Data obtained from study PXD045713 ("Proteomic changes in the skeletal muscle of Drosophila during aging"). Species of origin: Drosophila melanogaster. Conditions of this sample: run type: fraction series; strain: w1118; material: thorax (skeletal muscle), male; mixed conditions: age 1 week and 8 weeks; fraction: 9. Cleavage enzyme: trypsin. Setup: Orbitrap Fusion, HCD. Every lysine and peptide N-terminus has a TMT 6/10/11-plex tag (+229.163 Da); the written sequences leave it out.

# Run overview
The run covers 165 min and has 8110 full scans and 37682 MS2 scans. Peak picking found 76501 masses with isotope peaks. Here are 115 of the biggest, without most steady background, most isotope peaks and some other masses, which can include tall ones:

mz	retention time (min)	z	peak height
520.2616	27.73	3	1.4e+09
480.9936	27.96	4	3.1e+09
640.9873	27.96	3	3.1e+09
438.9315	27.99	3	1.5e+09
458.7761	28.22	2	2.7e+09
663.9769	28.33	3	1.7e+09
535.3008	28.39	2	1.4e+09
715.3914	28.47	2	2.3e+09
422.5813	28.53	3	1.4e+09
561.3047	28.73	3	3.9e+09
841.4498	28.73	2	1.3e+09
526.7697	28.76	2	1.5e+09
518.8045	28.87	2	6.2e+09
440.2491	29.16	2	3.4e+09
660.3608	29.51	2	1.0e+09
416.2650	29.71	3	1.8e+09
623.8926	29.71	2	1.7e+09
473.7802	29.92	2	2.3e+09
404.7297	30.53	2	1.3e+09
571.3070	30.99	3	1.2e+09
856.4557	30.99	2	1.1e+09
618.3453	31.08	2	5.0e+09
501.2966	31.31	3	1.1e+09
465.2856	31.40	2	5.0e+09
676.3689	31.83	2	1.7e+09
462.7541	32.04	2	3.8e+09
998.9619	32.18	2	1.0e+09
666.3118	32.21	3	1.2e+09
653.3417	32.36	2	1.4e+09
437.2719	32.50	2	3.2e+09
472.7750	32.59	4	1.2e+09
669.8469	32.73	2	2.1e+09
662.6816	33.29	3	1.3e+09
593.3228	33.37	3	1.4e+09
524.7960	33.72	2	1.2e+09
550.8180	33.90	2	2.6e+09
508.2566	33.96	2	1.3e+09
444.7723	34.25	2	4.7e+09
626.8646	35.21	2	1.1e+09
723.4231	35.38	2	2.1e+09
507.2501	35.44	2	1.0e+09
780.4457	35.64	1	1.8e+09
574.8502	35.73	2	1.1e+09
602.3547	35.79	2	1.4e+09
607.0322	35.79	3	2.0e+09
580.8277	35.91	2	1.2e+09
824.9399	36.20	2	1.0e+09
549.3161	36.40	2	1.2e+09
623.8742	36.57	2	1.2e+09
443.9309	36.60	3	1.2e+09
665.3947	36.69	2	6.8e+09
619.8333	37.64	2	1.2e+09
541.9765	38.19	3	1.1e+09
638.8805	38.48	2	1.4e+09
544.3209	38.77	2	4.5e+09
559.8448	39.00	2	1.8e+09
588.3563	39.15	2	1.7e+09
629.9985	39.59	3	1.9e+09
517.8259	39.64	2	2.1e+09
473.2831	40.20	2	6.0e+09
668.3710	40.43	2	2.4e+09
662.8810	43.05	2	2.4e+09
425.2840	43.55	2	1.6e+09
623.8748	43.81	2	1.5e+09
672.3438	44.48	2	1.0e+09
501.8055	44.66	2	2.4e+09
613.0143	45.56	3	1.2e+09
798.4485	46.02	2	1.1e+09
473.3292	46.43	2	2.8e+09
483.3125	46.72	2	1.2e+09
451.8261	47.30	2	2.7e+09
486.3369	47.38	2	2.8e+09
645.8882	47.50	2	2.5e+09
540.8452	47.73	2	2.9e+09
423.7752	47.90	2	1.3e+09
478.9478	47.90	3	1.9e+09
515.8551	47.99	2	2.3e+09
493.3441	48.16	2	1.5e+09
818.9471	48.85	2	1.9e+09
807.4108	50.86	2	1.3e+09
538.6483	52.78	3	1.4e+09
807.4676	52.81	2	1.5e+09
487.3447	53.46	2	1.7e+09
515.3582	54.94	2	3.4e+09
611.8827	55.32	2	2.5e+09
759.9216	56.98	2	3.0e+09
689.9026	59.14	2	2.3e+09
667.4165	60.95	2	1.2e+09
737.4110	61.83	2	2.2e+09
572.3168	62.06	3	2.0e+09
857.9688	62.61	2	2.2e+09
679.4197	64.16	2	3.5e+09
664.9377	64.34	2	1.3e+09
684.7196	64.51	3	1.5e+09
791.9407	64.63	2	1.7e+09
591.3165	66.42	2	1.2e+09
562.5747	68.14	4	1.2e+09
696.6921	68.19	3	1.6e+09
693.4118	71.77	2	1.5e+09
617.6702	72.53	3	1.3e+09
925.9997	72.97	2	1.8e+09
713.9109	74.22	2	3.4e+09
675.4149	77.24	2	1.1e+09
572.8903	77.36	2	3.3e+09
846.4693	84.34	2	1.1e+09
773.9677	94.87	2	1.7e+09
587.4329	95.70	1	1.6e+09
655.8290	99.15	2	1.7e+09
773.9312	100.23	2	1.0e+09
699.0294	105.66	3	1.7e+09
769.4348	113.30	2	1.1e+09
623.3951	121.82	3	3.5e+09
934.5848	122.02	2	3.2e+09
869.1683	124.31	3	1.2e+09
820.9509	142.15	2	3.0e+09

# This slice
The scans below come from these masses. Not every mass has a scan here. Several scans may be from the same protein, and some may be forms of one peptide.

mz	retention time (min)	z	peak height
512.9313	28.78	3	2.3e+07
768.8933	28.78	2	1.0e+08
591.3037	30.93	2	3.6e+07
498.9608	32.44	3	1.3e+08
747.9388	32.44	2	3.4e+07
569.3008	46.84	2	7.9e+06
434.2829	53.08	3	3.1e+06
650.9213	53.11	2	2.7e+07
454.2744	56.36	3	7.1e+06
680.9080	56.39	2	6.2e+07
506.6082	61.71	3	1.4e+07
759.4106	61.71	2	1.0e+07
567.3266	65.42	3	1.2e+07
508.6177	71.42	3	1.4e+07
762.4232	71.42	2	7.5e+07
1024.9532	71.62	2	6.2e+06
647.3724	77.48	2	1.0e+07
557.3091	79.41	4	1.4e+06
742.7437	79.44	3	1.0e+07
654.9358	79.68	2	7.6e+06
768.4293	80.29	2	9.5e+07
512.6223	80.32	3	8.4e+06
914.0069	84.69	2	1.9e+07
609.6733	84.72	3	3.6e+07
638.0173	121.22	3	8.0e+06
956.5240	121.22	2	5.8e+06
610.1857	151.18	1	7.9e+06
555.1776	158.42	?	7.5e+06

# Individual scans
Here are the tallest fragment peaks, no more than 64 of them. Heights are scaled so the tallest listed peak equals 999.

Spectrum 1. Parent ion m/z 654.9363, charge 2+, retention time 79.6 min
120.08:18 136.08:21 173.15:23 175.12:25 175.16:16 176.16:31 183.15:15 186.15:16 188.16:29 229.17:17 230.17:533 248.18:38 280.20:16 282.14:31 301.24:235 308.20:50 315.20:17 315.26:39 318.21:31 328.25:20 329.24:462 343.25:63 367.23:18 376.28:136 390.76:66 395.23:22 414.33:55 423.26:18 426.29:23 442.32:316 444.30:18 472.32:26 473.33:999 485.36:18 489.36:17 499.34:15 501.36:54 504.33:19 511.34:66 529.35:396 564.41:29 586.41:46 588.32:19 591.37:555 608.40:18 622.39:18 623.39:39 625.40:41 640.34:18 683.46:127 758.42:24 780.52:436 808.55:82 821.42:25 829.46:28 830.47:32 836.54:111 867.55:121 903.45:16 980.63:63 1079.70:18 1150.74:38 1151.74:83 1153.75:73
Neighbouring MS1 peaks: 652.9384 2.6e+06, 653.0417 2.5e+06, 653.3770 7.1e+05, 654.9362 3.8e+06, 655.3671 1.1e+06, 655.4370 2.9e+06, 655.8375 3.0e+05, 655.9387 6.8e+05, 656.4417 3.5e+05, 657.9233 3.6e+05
Fragment matches:
230.17: tag ion
301.24: a1
308.20: internal-PPI
329.24: b1
376.28: y1
390.76: y5^2
395.23: internal-TVPP
473.33: y2
501.36: a3
511.34: b3-H2O
529.35: b3
586.41: y3
608.40: b4-H2O
683.46: y4
780.52: y5
808.55: a6
836.54: b6
980.63: y7
Call: VTVPPIPK (confidence 99%)

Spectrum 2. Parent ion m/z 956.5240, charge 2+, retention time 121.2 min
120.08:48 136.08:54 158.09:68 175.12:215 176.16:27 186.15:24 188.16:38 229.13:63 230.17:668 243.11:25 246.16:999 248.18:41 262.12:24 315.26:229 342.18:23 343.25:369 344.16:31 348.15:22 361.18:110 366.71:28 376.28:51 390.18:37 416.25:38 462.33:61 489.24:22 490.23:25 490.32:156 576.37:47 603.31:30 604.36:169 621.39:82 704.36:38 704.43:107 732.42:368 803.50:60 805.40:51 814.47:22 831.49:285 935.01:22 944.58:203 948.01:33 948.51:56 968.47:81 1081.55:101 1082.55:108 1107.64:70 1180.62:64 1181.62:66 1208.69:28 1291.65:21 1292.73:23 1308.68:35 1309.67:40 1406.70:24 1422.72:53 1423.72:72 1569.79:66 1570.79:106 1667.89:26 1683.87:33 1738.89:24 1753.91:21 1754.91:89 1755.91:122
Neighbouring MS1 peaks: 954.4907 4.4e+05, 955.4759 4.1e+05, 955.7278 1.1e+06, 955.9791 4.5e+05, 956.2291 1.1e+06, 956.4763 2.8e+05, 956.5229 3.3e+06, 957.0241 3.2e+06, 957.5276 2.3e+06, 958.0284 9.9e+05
Fragment matches:
120.08: F immonium
136.08: Y immonium
158.09: y1-NH3
175.12: y1
229.13: y2-NH3
230.17: tag ion
243.11: internal-NQ
246.16: y2
262.12: internal-FN
315.26: a1
342.18: internal-NQV
343.25: b1
344.16: y3-NH3
361.18: y3
390.18: internal-FNQ
462.33: a2
489.24: internal-FNQV
490.23: y4
490.32: b2
576.37: a3
603.31: y5
604.36: b3
704.36: y6
704.43: a4
732.42: b4
803.50: a5
805.40: y7
814.47: b5-NH3
831.49: b5
944.58: b6
948.01: precursor-NH3^2
948.51: precursor-NH3^2 isotope
968.47: y8
1081.55: y9
1082.55: y9 isotope
1107.64: b7
1180.62: y10
1181.62: y10 isotope
1208.69: b8
1291.65: y11-NH3
1308.68: y11
1309.67: y11 isotope
1422.72: y12
1423.72: y12 isotope
1569.79: y13
1570.79: y13 isotope
Call: LFNQVLYTTIEDAR (confidence 99%)

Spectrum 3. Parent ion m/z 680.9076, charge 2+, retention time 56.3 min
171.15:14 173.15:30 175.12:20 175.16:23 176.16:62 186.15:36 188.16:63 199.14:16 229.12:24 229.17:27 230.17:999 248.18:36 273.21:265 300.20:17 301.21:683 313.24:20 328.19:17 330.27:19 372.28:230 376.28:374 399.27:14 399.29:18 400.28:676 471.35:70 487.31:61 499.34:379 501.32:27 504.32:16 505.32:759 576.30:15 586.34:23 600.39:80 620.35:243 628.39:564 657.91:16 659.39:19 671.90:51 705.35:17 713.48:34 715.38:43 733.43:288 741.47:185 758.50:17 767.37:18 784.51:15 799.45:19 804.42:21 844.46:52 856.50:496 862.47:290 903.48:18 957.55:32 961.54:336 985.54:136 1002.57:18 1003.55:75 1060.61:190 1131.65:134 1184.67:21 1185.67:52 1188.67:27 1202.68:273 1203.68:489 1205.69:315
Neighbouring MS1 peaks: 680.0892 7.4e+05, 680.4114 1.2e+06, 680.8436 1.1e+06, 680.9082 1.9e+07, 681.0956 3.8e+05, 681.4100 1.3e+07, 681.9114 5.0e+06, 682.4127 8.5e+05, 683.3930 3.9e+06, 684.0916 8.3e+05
Fragment matches:
171.15: internal-VV-CO
199.14: internal-VV
229.12: internal-VE
230.17: tag ion
273.21: a1
301.21: b1
328.19: internal-VVE
372.28: a2
376.28: y1
400.28: b2
471.35: a3
487.31: y2-H2O
499.34: b3
505.32: y2
600.39: a4
620.35: y3
628.39: b4
671.90: precursor-H2O^2
713.48: a5
733.43: y4
741.47: b5
844.46: y5-H2O
856.50: b6
862.47: y5
957.55: a7
961.54: y6
985.54: b7
1060.61: y7
Call: AVVELDEK (confidence 99%)

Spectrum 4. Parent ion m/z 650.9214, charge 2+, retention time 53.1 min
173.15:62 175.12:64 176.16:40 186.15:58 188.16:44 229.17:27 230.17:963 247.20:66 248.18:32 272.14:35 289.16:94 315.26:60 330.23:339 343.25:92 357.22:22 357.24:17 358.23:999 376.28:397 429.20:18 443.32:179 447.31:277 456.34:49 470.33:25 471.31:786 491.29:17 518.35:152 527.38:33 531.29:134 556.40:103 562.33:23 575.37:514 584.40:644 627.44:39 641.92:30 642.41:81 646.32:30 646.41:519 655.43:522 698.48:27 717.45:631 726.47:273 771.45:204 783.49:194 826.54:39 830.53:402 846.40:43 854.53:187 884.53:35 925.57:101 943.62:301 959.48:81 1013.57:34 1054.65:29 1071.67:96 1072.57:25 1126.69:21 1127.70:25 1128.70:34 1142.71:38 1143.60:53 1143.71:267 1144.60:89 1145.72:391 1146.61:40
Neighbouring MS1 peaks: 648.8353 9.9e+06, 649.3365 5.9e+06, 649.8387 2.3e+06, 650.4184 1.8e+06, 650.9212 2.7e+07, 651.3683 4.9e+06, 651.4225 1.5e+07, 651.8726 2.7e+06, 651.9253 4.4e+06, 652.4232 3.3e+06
Fragment matches:
230.17: tag ion
330.23: a1
358.23: b1
376.28: y1
443.32: a2
447.31: y2
471.31: b2
518.35: y3
556.40: a3
575.37: y4
584.40: b3
627.44: a4
641.92: precursor-H2O^2
642.41: precursor-NH3^2
646.41: y5
655.43: b4
698.48: a5
717.45: y6
726.47: b5
783.49: b6
826.54: a7
830.53: y7
854.53: b7
925.57: b8
943.62: y8
Call: QLLAAGAAK (confidence 99%)
Likely co-fragmented peptide: IIAEDIENR (2+, m/z 651.37): y1 175.12, y2 289.16, b2 456.34, b3 527.38, y4 531.29, y5 646.32, b5 771.45, y7 846.40, b6 884.53, y8 959.48, b7 1013.57

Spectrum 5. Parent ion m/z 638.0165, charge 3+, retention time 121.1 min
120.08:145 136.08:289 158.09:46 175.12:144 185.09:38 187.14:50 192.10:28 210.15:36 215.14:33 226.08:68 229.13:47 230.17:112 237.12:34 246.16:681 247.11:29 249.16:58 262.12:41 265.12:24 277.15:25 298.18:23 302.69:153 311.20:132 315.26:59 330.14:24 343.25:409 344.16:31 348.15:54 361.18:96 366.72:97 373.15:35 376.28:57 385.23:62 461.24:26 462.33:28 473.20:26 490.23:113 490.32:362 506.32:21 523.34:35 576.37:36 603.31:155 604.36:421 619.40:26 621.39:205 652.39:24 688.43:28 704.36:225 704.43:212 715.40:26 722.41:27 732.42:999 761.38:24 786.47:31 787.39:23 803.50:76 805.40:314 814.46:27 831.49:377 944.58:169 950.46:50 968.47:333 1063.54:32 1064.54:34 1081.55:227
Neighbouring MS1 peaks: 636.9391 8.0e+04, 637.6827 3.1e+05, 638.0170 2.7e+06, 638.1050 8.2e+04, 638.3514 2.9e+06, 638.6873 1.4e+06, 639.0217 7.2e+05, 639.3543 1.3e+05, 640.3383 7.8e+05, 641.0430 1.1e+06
The same neutral mass as scan 2, at another charge and at about the same time. The peaks in common include that scan's y2, y3, y4, y5, y6, y7, y8 and y9.
Fragment matches:
120.08: F immonium
136.08: Y immonium
158.09: y1-NH3
175.12: y1
187.14: internal-TI-CO
215.14: internal-TI
229.13: y2-NH3
230.17: tag ion
237.12: internal-YT-CO
246.16: y2
247.11: internal-YT-H2O
249.16: internal-LY-CO
262.12: internal-FN
265.12: internal-YT
277.15: internal-LY
315.26: a1
343.25: b1
344.16: y3-NH3
361.18: y3
462.33: a2
473.20: y4-NH3
490.23: y4
490.32: b2
576.37: a3
603.31: y5
604.36: b3
704.36: y6
704.43: a4
715.40: b4-NH3
732.42: b4
787.39: y7-H2O
803.50: a5
805.40: y7
814.46: b5-NH3
831.49: b5
944.58: b6
950.46: y8-H2O
968.47: y8
1063.54: y9-H2O
1064.54: y9-H2O isotope
1081.55: y9
Call: LFNQVLYTTIEDAR (confidence 99%)

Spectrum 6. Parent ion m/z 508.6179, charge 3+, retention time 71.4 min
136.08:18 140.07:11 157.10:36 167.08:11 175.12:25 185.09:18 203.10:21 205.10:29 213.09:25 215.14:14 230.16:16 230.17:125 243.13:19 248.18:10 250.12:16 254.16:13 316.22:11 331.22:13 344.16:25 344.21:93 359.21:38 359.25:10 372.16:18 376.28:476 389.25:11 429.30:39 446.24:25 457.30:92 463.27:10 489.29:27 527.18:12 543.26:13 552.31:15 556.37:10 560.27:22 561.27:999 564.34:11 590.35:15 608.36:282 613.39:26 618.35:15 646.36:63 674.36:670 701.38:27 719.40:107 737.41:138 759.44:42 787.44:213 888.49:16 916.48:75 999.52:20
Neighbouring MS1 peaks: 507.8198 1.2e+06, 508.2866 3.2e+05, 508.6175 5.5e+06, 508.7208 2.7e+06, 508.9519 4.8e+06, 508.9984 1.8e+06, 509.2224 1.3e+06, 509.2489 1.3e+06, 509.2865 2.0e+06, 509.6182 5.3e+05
Fragment matches:
215.14: internal-LE-CO
230.17: tag ion
243.13: internal-LE
254.16: y2^2
331.22: a1
359.21: b1
359.25: y1-NH3
376.28: y1
446.24: b2
543.26: b3-H2O
561.27: b3
590.35: y3-H2O
608.36: y3
646.36: a4
674.36: b4
719.40: y4-H2O
737.41: y4
759.44: a5
787.44: b5
888.49: a6
916.48: b6
999.52: b7-H2O
Call: ESDLLETMK (confidence 99%)

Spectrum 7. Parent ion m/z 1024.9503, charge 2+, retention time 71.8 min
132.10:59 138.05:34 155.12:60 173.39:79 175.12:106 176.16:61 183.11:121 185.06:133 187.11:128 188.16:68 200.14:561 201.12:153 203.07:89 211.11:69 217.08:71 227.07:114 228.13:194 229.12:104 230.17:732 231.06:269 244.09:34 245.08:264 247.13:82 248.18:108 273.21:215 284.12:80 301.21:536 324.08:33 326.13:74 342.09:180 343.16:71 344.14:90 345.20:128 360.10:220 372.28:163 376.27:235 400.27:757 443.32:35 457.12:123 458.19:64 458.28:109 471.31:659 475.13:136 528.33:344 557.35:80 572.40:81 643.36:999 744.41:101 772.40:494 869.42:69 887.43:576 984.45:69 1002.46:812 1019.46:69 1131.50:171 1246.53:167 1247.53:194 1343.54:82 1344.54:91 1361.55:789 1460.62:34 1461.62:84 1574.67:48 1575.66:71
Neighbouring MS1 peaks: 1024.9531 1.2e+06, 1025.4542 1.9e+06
Fragment matches:
132.10: y1
200.14: internal-NI-CO
203.07: internal-DD-CO
217.08: internal-DE-CO
227.07: internal-DE-H2O
228.13: internal-NI
229.12: y2-H2O
230.17: tag ion
231.06: internal-DD
244.09: internal-AGD
245.08: internal-DE
247.13: y2
273.21: a1
301.21: b1
342.09: internal-DED-H2O
343.16: internal-NID
344.14: y3-H2O
360.10: internal-DED
372.28: a2
400.27: b2
443.32: a3
458.19: internal-NIDD
471.31: b3
475.13: internal-DEDD
528.33: b4
643.36: b5
744.41: a6
772.40: b6
869.42: b7-H2O
887.43: b7
984.45: b8-H2O
1002.46: b8
1131.50: b9
1246.53: b10
1247.53: b10 isotope
1343.54: b11-H2O
1344.54: b11-H2O isotope
1361.55: b11
1460.62: b12
1574.67: b13
1575.66: b13 isotope
Call: AVAGDEDDEDDVNIDDI (confidence 99%)

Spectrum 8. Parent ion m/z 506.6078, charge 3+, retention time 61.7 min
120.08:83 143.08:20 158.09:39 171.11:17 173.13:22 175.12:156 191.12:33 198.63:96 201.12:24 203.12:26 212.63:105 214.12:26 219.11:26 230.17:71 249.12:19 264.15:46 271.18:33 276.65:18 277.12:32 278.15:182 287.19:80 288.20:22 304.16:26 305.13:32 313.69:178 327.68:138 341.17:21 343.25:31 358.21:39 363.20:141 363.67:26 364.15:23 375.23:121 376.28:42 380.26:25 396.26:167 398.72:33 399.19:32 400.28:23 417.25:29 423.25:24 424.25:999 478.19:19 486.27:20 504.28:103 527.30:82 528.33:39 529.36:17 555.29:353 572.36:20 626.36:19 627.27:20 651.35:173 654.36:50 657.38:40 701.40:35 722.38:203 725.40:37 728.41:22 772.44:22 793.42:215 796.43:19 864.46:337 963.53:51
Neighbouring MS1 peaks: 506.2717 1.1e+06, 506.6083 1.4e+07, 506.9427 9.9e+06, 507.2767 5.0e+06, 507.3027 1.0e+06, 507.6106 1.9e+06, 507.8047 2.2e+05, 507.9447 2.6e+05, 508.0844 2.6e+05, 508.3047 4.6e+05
Fragment matches:
120.08: F immonium
143.08: internal-AA
158.09: y1-NH3
171.11: internal-VA
173.13: internal-SL-CO
175.12: y1
191.12: internal-AF-CO
201.12: internal-SL
212.63: b2^2
214.12: internal-AAA
219.11: internal-AF
230.17: tag ion
249.12: internal-FE-CO
271.18: y2-NH3
277.12: internal-FE
278.15: b3^2
287.19: b1
288.20: y2
327.68: b4^2
358.21: y3-NH3
363.20: b5^2
364.15: internal-FES
375.23: y3
396.26: a2
398.72: b6^2
424.25: b2
486.27: y4-H2O
504.28: y4
527.30: a3
555.29: b3
626.36: a4
651.35: y5
654.36: b4
722.38: y6
725.40: b5
793.42: y7
796.43: b6
864.46: y8
963.53: y9
Call: GHMVAAAFESLR (confidence 99%)

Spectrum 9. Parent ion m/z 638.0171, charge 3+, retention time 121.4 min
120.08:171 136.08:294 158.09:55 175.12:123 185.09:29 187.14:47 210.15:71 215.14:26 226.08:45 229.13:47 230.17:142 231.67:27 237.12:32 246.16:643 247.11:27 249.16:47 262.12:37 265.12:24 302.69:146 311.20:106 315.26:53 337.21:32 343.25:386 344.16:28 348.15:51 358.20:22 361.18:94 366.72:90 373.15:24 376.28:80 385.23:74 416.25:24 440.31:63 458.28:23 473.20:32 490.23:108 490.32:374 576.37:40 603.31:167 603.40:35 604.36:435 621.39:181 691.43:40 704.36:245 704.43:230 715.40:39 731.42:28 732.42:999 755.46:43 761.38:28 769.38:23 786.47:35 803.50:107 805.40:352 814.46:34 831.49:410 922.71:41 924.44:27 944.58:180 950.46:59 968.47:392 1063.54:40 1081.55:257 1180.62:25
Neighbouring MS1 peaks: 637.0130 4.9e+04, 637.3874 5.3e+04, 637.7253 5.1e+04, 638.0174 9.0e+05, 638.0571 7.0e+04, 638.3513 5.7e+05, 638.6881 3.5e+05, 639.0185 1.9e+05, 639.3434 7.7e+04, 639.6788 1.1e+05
The same precursor as scan 5 and at about the same time. Shared peaks include scan 5's y2, y3, y4, y5, y6, y7, y8 and y9.
Fragment matches:
120.08: F immonium
136.08: Y immonium
158.09: y1-NH3
175.12: y1
187.14: internal-TI-CO
215.14: internal-TI
229.13: y2-NH3
230.17: tag ion
237.12: internal-YT-CO
246.16: y2
247.11: internal-YT-H2O
262.12: internal-FN
265.12: internal-YT
315.26: a1
343.25: b1
344.16: y3-NH3
361.18: y3
473.20: y4-NH3
490.23: y4
490.32: b2
576.37: a3
603.31: y5
604.36: b3
704.36: y6
704.43: a4
715.40: b4-NH3
732.42: b4
803.50: a5
805.40: y7
814.46: b5-NH3
831.49: b5
944.58: b6
950.46: y8-H2O
968.47: y8
1063.54: y9-H2O
1081.55: y9
1180.62: y10
Call: LFNQVLYTTIEDAR (confidence 99%)

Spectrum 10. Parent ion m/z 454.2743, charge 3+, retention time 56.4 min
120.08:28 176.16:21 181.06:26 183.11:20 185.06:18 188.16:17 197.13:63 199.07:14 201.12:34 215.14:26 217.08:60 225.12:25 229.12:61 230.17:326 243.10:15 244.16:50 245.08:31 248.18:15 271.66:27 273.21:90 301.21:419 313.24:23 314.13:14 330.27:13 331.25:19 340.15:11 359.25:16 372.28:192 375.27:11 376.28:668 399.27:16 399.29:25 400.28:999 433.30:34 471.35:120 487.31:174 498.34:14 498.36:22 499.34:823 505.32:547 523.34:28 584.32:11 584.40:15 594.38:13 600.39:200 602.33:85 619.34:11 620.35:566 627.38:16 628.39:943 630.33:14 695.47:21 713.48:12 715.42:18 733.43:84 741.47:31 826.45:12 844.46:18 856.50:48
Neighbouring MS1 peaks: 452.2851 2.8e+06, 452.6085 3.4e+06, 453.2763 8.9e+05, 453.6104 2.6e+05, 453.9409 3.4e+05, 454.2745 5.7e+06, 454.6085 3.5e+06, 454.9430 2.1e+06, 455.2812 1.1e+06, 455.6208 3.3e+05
The same neutral mass as scan 3, at another charge and at about the same time. The peaks in common include scan 3's b3, b4, b5, b6, y1, y2, y3 and y4.
Fragment matches:
201.12: internal-VE-CO
217.08: internal-DE-CO
229.12: internal-VE
230.17: tag ion
244.16: y2-H2O^2
245.08: internal-DE
273.21: a1
301.21: b1
359.25: y1-NH3
372.28: a2
376.28: y1
400.28: b2
471.35: a3
487.31: y2-H2O
499.34: b3
505.32: y2
600.39: a4
602.33: y3-H2O
620.35: y3
628.39: b4
713.48: a5
715.42: y4-H2O
733.43: y4
741.47: b5
844.46: y5-H2O
856.50: b6
Call: AVVELDEK (confidence 99%)

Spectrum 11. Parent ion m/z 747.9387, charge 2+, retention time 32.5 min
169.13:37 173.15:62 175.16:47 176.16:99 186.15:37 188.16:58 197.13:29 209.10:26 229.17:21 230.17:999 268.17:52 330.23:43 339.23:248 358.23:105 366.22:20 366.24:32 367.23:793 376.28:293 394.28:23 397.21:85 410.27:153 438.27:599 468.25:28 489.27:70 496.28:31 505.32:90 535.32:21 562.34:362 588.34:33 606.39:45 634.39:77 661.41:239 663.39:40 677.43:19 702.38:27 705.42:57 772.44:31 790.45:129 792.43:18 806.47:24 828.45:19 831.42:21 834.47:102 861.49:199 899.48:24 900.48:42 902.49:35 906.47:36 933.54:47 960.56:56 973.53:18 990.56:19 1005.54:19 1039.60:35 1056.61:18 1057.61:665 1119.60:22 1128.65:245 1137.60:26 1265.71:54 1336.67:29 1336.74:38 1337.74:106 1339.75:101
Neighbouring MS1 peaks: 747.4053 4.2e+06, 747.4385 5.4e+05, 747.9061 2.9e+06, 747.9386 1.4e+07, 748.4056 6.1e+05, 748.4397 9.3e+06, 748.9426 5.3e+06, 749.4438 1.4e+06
Fragment matches:
169.13: internal-PV-CO
197.13: internal-PV
230.17: tag ion
268.17: internal-APV
339.23: a1
367.23: b1
376.28: y1
397.21: internal-PVAE
410.27: a2
438.27: b2
496.28: internal-PVAEV
505.32: y2
535.32: b3
562.34: y3
606.39: a4
634.39: b4
661.41: y4
677.43: a5
705.42: b5
772.44: y5-H2O
790.45: y5
806.47: a6
834.47: b6
861.49: y6
933.54: b7
960.56: y7
990.56: b8
1039.60: y8-H2O
1057.61: y8
1119.60: b9
1128.65: y9
Call: HAPVAEVGEK (confidence 99%)

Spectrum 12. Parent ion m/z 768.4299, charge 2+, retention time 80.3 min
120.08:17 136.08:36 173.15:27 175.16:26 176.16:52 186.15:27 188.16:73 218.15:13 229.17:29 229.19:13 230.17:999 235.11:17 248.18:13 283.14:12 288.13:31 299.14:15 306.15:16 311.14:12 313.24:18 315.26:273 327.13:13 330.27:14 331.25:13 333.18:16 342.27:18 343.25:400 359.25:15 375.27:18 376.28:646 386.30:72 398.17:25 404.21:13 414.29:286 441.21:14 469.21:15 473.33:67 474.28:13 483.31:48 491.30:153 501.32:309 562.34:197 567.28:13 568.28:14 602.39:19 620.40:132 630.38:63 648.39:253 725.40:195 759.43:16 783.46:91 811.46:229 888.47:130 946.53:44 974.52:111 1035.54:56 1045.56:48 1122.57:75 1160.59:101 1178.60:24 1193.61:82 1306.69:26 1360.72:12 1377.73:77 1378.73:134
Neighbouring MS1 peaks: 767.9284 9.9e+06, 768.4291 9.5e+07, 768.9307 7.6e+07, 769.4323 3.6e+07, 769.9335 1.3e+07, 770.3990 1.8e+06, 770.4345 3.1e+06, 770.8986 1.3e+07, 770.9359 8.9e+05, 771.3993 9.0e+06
Fragment matches:
120.08: F immonium
136.08: Y immonium
230.17: tag ion
235.11: internal-SF
283.14: internal-FY-CO
288.13: internal-ASF-H2O
299.14: internal-YY-CO
306.15: internal-ASF
311.14: internal-FY
315.26: a1
327.13: internal-YY
343.25: b1
359.25: y1-NH3
376.28: y1
386.30: a2
398.17: internal-SFY
414.29: b2
469.21: internal-ASFY
473.33: a3
474.28: y2-NH3
483.31: b3-H2O
491.30: y2
501.32: b3
562.34: y3
620.40: a4
630.38: b4-H2O
648.39: b4
725.40: y4
759.43: precursor-H2O^2
783.46: a5
811.46: b5
888.47: y5
946.53: a6
974.52: b6
1035.54: y6
1045.56: b7
1122.57: y7
1160.59: b8
1193.61: y8
Call: LASFYYADK (confidence 99%)

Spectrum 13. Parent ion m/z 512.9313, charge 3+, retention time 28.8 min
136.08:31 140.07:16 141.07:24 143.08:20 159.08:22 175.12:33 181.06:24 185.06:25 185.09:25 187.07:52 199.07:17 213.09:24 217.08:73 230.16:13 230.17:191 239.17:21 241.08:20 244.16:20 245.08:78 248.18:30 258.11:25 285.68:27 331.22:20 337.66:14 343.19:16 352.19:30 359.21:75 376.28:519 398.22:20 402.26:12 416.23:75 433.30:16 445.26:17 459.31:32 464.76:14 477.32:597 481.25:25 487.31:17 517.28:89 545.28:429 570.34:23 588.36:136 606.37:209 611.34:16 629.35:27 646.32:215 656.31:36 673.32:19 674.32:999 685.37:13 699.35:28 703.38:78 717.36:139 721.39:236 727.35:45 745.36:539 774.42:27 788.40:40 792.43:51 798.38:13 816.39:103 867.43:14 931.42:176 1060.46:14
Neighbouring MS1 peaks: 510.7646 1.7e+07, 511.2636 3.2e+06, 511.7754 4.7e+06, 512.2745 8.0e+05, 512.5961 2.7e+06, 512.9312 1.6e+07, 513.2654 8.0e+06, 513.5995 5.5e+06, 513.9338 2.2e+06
Fragment matches:
143.08: internal-AA
159.08: internal-GE-CO
187.07: internal-GE
217.08: internal-DE-CO
230.16: y2-H2O^2
230.17: tag ion
239.17: y2^2
245.08: internal-DE
258.11: internal-AAD
331.22: a1
352.19: y4-H2O^2
359.21: b1
376.28: y1
398.22: b2-H2O
416.23: b2
459.31: y2-H2O
477.32: y2
517.28: a3
545.28: b3
588.36: y3-H2O
606.37: y3
646.32: a4
656.31: b4-H2O
674.32: b4
703.38: y4-H2O
717.36: a5
721.39: y4
727.35: b5-H2O
745.36: b5
774.42: y5-H2O
788.40: a6
792.43: y5
798.38: b6-H2O
816.39: b6
931.42: b7
1060.46: b8
Call: EGEEAADETK (confidence 99%)

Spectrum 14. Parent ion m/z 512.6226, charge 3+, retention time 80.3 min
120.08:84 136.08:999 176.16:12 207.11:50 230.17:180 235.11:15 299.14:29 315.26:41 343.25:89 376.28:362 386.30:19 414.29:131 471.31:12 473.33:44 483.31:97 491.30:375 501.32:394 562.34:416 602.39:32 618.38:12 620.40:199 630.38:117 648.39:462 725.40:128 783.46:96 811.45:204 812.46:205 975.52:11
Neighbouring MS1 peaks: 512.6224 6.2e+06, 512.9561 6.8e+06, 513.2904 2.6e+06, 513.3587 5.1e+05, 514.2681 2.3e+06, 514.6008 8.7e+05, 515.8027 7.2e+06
Same neutral mass as scan 12, in a different charge state and at about the same time. The peaks in common include scan 12's b2, b3, b4, b5, y1, y2, y3 and y4.
Fragment matches:
120.08: F immonium
136.08: Y immonium
207.11: internal-SF-CO
230.17: tag ion
235.11: internal-SF
315.26: a1
343.25: b1
376.28: y1
386.30: a2
414.29: b2
473.33: a3
483.31: b3-H2O
491.30: y2
501.32: b3
562.34: y3
620.40: a4
630.38: b4-H2O
648.39: b4
725.40: y4
783.46: a5
811.45: b5
812.46: b5 isotope
Call: LASFYYADK (confidence 99%)

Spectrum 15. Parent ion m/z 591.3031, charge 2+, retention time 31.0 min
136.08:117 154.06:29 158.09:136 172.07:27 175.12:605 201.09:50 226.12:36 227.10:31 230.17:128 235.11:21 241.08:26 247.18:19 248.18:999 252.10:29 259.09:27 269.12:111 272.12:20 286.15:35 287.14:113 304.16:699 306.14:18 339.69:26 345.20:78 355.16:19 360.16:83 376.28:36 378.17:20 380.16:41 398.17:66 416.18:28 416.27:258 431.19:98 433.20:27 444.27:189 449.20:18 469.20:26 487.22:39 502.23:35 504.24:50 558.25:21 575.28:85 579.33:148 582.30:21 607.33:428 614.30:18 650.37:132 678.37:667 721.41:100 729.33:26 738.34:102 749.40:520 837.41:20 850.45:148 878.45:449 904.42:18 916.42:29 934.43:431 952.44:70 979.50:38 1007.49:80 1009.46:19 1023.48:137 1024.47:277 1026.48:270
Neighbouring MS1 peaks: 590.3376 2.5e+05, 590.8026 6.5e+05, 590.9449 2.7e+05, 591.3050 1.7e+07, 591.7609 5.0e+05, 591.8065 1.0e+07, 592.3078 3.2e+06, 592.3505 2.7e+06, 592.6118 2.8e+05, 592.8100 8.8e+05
Fragment matches:
158.09: y1-NH3
175.12: y1
201.09: internal-AE
230.17: tag ion
235.11: internal-FS
241.08: internal-EE-H2O
259.09: internal-EE
286.15: y2-H2O
287.14: y2-NH3
304.16: y2
306.14: internal-FSA
345.20: b1
416.18: y3-NH3
416.27: a2
433.20: y3
444.27: b2
487.22: y4-NH3
504.24: y4
582.30: precursor-H2O^2
650.37: a4
678.37: b4
721.41: a5
738.34: y6
749.40: b5
837.41: y7
850.45: a6
878.45: b6
979.50: a7
1007.49: b7
Call: DVFSAEER (confidence 99%)

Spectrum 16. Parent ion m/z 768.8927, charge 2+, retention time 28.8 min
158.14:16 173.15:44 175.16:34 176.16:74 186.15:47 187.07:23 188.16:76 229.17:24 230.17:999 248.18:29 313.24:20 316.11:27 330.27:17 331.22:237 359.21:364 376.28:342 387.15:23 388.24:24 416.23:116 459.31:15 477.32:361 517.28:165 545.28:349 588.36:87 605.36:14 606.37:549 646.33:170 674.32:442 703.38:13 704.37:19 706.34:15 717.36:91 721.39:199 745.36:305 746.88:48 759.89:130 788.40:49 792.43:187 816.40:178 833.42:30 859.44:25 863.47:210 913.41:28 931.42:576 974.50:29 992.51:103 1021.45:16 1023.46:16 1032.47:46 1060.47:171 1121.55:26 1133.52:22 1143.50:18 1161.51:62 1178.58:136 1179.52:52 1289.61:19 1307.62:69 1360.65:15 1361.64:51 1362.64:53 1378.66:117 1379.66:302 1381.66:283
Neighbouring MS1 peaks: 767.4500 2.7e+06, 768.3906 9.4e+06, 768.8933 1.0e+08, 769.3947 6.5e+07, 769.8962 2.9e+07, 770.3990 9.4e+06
Same neutral mass as scan 13, at another charge and at about the same time. The peaks in common include that scan's b6, b7, b8, y1, y2, y3, y4 and y5.
Fragment matches:
187.07: internal-GE
230.17: tag ion
316.11: internal-GEE
331.22: a1
359.21: b1
376.28: y1
387.15: internal-GEEA
388.24: a2
416.23: b2
459.31: y2-H2O
477.32: y2
517.28: a3
545.28: b3
588.36: y3-H2O
606.37: y3
646.33: a4
674.32: b4
703.38: y4-H2O
704.37: y4-NH3
717.36: a5
721.39: y4
745.36: b5
759.89: precursor-H2O^2
788.40: a6
792.43: y5
816.40: b6
863.47: y6
913.41: b7-H2O
931.42: b7
974.50: y7-H2O
992.51: y7
1032.47: a8
1060.47: b8
1121.55: y8
1133.52: a9
1143.50: b9-H2O
1161.51: b9
1178.58: y9
Call: EGEEAADETK (confidence 99%)

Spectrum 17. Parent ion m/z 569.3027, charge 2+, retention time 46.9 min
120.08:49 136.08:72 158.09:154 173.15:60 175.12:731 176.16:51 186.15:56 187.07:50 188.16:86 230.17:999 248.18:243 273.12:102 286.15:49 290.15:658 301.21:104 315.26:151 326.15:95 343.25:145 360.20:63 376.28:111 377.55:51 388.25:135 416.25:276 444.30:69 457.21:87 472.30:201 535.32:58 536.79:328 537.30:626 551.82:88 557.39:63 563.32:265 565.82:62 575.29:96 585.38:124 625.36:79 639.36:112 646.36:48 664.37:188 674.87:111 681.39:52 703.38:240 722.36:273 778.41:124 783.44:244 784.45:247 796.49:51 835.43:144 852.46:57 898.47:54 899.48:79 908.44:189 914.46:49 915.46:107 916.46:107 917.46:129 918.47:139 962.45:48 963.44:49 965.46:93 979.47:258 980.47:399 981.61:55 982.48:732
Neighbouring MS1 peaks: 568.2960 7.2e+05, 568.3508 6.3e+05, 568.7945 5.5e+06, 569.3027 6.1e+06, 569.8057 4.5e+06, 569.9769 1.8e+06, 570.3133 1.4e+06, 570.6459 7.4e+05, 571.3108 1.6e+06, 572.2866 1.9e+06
Fragment matches:
120.08: F immonium
158.09: y1-NH3
175.12: y1
230.17: tag ion
273.12: internal-TNG
286.15: y2-NH3
360.20: y3
388.25: a1
416.25: b1
457.21: y4-NH3
535.32: a2
563.32: b2
575.29: y5
646.36: b3-H2O
664.37: b3
722.36: y6
778.41: b4
835.43: b5
Call: WFTNGQR (confidence 99%)

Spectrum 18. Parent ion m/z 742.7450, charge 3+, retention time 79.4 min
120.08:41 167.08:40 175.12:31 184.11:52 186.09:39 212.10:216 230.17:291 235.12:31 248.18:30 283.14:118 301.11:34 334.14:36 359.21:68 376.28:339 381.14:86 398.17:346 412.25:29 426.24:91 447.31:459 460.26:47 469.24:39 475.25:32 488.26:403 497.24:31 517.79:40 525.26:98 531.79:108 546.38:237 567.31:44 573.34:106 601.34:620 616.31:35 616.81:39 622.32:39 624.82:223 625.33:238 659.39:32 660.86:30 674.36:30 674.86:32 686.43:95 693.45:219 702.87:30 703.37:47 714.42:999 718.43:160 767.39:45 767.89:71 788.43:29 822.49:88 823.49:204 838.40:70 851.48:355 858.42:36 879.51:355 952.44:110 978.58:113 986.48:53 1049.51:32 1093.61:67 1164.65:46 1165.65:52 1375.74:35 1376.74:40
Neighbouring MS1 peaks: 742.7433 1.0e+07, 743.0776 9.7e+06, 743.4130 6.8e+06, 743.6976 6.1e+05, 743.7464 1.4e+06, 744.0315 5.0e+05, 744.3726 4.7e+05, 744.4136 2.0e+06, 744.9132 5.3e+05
Fragment matches:
120.08: F immonium
184.11: internal-PN-CO
186.09: internal-NA
212.10: internal-PN
230.17: tag ion
235.12: internal-HP
283.14: internal-PNA
301.11: internal-NAD
334.14: internal-GEF
359.21: b1
376.28: y1
398.17: internal-PNAD
426.24: b5^2
447.31: y2
460.26: a2
488.26: b2
497.24: internal-PNADV
531.79: b7^2
546.38: y3
567.31: b8^2
573.34: a3
601.34: b3
616.31: b9-NH3^2
616.81: b9-NH3^2 isotope
624.82: b9^2
625.33: b9^2 isotope
674.36: b10^2
674.86: b10^2 isotope
686.43: a4
693.45: y4
702.87: b11^2
703.37: b11^2 isotope
714.42: b4
767.39: b12^2
767.89: b12^2 isotope
822.49: y5
823.49: a5
851.48: b5
879.51: y6
978.58: y7
1093.61: y8
1164.65: y9
1165.65: y9 isotope
1375.74: y11
1376.74: y11 isotope
Call: EEILHPNADVGEFVAK (confidence 99%)

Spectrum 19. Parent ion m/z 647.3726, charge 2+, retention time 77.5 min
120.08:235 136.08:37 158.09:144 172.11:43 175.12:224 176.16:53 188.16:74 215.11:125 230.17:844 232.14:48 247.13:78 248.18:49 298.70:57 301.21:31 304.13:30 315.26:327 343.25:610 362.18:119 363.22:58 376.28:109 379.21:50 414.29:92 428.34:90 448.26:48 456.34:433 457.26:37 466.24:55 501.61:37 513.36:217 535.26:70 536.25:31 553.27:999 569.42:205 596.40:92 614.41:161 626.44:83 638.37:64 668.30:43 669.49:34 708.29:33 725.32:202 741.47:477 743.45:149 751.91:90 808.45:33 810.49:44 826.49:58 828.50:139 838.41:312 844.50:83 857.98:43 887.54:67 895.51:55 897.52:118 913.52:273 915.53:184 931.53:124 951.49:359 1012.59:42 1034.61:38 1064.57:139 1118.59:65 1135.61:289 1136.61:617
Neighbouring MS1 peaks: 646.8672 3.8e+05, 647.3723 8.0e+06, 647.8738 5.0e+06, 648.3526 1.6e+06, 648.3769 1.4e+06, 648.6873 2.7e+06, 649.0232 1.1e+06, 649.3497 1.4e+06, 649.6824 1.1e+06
Fragment matches:
120.08: F immonium
158.09: y1-NH3
175.12: y1
215.11: y2-NH3
230.17: tag ion
232.14: y2
315.26: a1
343.25: b1
362.18: y3-NH3
379.21: y3
428.34: a2
456.34: b2
466.24: y4
535.26: y5-H2O
536.25: y5-NH3
553.27: y5
569.42: b3
626.44: b4
638.37: precursor-H2O^2
668.30: y6
708.29: y7-NH3
725.32: y7
741.47: b5
810.49: b6-H2O
828.50: b6
838.41: y8
887.54: a7
897.52: b7-H2O
915.53: b7
951.49: y9
Call: LILGDSSFGR (confidence 99%)

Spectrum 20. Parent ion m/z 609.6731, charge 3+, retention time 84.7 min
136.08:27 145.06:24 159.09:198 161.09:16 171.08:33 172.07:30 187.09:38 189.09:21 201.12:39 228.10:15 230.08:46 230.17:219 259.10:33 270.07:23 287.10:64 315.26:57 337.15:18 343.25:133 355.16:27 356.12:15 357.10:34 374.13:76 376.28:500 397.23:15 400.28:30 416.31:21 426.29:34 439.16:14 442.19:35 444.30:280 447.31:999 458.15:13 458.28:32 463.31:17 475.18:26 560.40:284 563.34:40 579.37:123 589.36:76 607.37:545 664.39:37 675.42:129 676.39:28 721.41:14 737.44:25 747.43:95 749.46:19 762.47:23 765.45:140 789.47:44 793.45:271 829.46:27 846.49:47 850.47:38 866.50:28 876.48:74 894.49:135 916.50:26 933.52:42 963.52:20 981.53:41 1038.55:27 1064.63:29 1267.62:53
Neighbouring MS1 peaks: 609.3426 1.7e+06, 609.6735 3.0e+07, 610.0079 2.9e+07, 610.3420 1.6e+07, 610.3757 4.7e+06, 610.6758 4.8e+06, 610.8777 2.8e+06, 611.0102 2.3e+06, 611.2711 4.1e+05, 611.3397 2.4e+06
Fragment matches:
136.08: Y immonium
145.06: internal-SG
159.09: W immonium
161.09: internal-TS-CO
171.08: internal-TS-H2O
172.07: internal-GN
189.09: internal-TS
230.08: internal-ND
230.17: tag ion
259.10: internal-SGN
287.10: internal-GND
315.26: a1
343.25: b1
374.13: internal-SGND
376.28: y1
416.31: a2
426.29: b2-H2O
444.30: b2
447.31: y2
560.40: y3
579.37: a3
589.36: b3-H2O
607.37: b3
675.42: y4
765.45: a4
789.47: y5
793.45: b4
829.46: y6-NH3
846.49: y6
866.50: a5
876.48: b5-H2O
894.49: b5
916.50: y7-NH3
933.52: y7
963.52: b6-H2O
981.53: b6
1038.55: b7
1267.62: b9
Call: LTYWTSGNDLAK (confidence 99%)

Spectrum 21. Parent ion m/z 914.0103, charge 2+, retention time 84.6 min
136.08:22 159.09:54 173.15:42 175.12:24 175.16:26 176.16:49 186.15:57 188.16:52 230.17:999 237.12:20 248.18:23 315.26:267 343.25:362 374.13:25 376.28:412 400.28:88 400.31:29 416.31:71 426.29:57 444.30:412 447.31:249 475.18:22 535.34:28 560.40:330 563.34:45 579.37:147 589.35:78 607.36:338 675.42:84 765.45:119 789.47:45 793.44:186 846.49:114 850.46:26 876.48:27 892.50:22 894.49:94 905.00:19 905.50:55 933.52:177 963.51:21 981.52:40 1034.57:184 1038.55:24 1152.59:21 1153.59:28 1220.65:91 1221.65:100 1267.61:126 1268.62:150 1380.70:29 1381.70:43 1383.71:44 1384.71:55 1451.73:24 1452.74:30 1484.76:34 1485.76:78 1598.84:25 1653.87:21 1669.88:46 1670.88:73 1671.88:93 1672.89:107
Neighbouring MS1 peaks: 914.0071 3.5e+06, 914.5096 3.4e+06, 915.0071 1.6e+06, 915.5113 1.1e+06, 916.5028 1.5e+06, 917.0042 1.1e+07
Same neutral mass as scan 20, in a different charge state and at about the same time. The peaks in common include that scan's b9, y1, y2, y3, y4, y5, y6 and y7.
Fragment matches:
136.08: Y immonium
159.09: W immonium
230.17: tag ion
315.26: a1
343.25: b1
374.13: internal-SGND
376.28: y1
416.31: a2
426.29: b2-H2O
444.30: b2
447.31: y2
560.40: y3
579.37: a3
589.35: b3-H2O
607.36: b3
675.42: y4
765.45: a4
789.47: y5
793.44: b4
846.49: y6
876.48: b5-H2O
894.49: b5
905.00: precursor-H2O^2
933.52: y7
963.51: b6-H2O
981.52: b6
1034.57: y8
1038.55: b7
1152.59: b8
1153.59: b8 isotope
1220.65: y9
1221.65: y9 isotope
1267.61: b9
1268.62: b9 isotope
1380.70: b10
1381.70: b10 isotope
1383.71: y10
1384.71: y10 isotope
1451.73: b11
1452.74: b11 isotope
1484.76: y11
Call: LTYWTSGNDLAK (confidence 99%)

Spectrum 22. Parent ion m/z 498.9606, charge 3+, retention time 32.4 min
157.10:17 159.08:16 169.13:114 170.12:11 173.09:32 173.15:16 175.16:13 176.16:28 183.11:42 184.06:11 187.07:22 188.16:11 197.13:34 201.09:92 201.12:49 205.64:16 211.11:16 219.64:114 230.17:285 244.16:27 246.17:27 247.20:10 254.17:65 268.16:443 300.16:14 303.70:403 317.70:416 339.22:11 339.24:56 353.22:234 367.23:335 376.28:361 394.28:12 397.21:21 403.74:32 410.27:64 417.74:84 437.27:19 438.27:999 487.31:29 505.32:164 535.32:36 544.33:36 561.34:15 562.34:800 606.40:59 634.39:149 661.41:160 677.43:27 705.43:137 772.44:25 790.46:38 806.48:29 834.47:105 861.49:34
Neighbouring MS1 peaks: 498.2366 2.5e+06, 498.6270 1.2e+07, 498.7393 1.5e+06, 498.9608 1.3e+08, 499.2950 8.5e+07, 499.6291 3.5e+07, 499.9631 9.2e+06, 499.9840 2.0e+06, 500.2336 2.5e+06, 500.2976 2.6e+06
Same neutral mass as scan 11, at another charge and at about the same time. Shared peaks include that scan's b5, b6, y1, y2, y3, y4, y5 and y6.
Fragment matches:
157.10: internal-VG
159.08: internal-GE-CO
169.13: internal-PV-CO
173.09: internal-AE-CO
187.07: internal-GE
197.13: internal-PV
201.09: internal-AE
219.64: b2^2
230.17: tag ion
244.16: y2-H2O^2
268.16: b3^2
300.16: internal-VAE
317.70: b4^2
339.24: a1
353.22: b5^2
367.23: b1
376.28: y1
397.21: internal-PVAE
410.27: a2
417.74: b6^2
438.27: b2
487.31: y2-H2O
505.32: y2
535.32: b3
544.33: y3-H2O
562.34: y3
606.40: a4
634.39: b4
661.41: y4
677.43: a5
705.43: b5
772.44: y5-H2O
790.46: y5
806.48: a6
834.47: b6
861.49: y6
Call: HAPVAEVGEK (confidence 99%)

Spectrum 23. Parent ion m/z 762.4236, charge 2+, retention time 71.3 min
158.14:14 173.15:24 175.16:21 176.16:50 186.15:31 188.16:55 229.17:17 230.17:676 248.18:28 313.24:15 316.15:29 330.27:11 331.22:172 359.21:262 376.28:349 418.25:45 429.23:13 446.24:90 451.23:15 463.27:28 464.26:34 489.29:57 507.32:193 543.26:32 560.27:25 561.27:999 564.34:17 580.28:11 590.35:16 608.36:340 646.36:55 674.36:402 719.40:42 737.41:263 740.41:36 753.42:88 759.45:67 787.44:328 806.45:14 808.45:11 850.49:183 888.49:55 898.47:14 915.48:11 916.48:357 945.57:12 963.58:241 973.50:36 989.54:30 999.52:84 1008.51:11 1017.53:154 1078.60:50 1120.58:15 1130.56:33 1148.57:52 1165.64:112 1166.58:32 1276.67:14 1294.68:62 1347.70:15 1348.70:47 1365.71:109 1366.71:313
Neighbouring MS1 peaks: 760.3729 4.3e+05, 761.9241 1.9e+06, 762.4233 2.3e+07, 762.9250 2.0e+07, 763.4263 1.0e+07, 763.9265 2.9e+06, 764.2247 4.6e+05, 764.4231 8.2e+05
The same neutral mass as scan 6, in a different charge state and at about the same time. Shared peaks include that scan's b2, b3, b4, b5, b6, y1, y3 and y4.
Fragment matches:
230.17: tag ion
316.15: internal-SDL
331.22: a1
359.21: b1
376.28: y1
418.25: a2
429.23: internal-SDLL
446.24: b2
507.32: y2
543.26: b3-H2O
561.27: b3
590.35: y3-H2O
608.36: y3
646.36: a4
674.36: b4
719.40: y4-H2O
737.41: y4
753.42: precursor-H2O^2
759.45: a5
787.44: b5
850.49: y5
888.49: a6
898.47: b6-H2O
916.48: b6
945.57: y6-H2O
963.58: y6
989.54: a7
999.52: b7-H2O
1017.53: b7
1078.60: y7
1120.58: a8
1130.56: b8-H2O
1148.57: b8
1165.64: y8
Call: ESDLLETMK (confidence 99%)

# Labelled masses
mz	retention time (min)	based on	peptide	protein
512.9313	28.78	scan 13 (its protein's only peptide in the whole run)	EGEEAADETK	Pep (rests on one peptide)
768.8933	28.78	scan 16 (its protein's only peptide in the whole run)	EGEEAADETK	Pep (rests on one peptide)
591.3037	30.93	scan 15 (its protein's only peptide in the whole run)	DVFSAEER	HDC12377 (Q6IKI4) (rests on one peptide)
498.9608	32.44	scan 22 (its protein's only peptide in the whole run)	HAPVAEVGEK	RE51958p (Q86NS1) (rests on one peptide)
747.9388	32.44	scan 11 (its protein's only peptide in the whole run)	HAPVAEVGEK	RE51958p (Q86NS1) (rests on one peptide)
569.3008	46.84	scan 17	WFTNGQR	Lectin-galC1
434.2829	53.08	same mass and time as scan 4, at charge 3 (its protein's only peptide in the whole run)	QLLAAGAAK	Pdh (rests on one peptide)
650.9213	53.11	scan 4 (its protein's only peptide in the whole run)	QLLAAGAAK	Pdh (rests on one peptide)
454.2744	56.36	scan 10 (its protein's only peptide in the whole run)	AVVELDEK	REG (rests on one peptide)
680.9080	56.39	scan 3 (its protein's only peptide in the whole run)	AVVELDEK	REG (rests on one peptide)
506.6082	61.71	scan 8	GHMVAAAFESLR	GH07286p (Q9VD14)
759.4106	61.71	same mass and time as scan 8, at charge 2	GHMVAAAFESLR	GH07286p (Q9VD14)
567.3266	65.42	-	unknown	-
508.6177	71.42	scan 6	ESDLLETMK	P5CDh1
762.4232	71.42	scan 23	ESDLLETMK	P5CDh1
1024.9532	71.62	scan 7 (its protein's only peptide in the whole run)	AVAGDEDDEDDVNIDDI	eIF5 (rests on one peptide)
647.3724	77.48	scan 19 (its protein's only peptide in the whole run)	LILGDSSFGR	LD05675p (Q7PL72) (rests on one peptide)
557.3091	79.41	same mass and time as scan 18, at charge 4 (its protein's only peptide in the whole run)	EEILHPNADVGEFVAK	cu (rests on one peptide)
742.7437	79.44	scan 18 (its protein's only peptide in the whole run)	EEILHPNADVGEFVAK	cu (rests on one peptide)
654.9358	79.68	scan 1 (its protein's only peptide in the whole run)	VTVPPIPK	Uncharacterized protein (Q8INB5) (rests on one peptide)
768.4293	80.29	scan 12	LASFYYADK	P5CDh1
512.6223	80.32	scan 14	LASFYYADK	P5CDh1
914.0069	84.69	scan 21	LTYWTSGNDLAK	Lectin-galC1
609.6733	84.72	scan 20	LTYWTSGNDLAK	Lectin-galC1
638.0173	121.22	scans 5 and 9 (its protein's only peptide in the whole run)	LFNQVLYTTIEDAR	GH03980p (Q9VIQ4) (rests on one peptide)
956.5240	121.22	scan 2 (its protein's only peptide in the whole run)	LFNQVLYTTIEDAR	GH03980p (Q9VIQ4) (rests on one peptide)
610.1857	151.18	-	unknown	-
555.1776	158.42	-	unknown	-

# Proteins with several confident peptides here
- Scans 6, 12, 14 and 23: 2 peptides of Multifunctional fusion protein (P5CDh1, Q8T3P0). These scans cover residues 100-108 and 470-478 of its 574 residues.
- Scans 17, 20 and 21: 2 peptides of Galactose specific C-type lectin (Lectin-galC1, Q94881). These scans cover residues 94-105 and 111-117 of its 183 residues.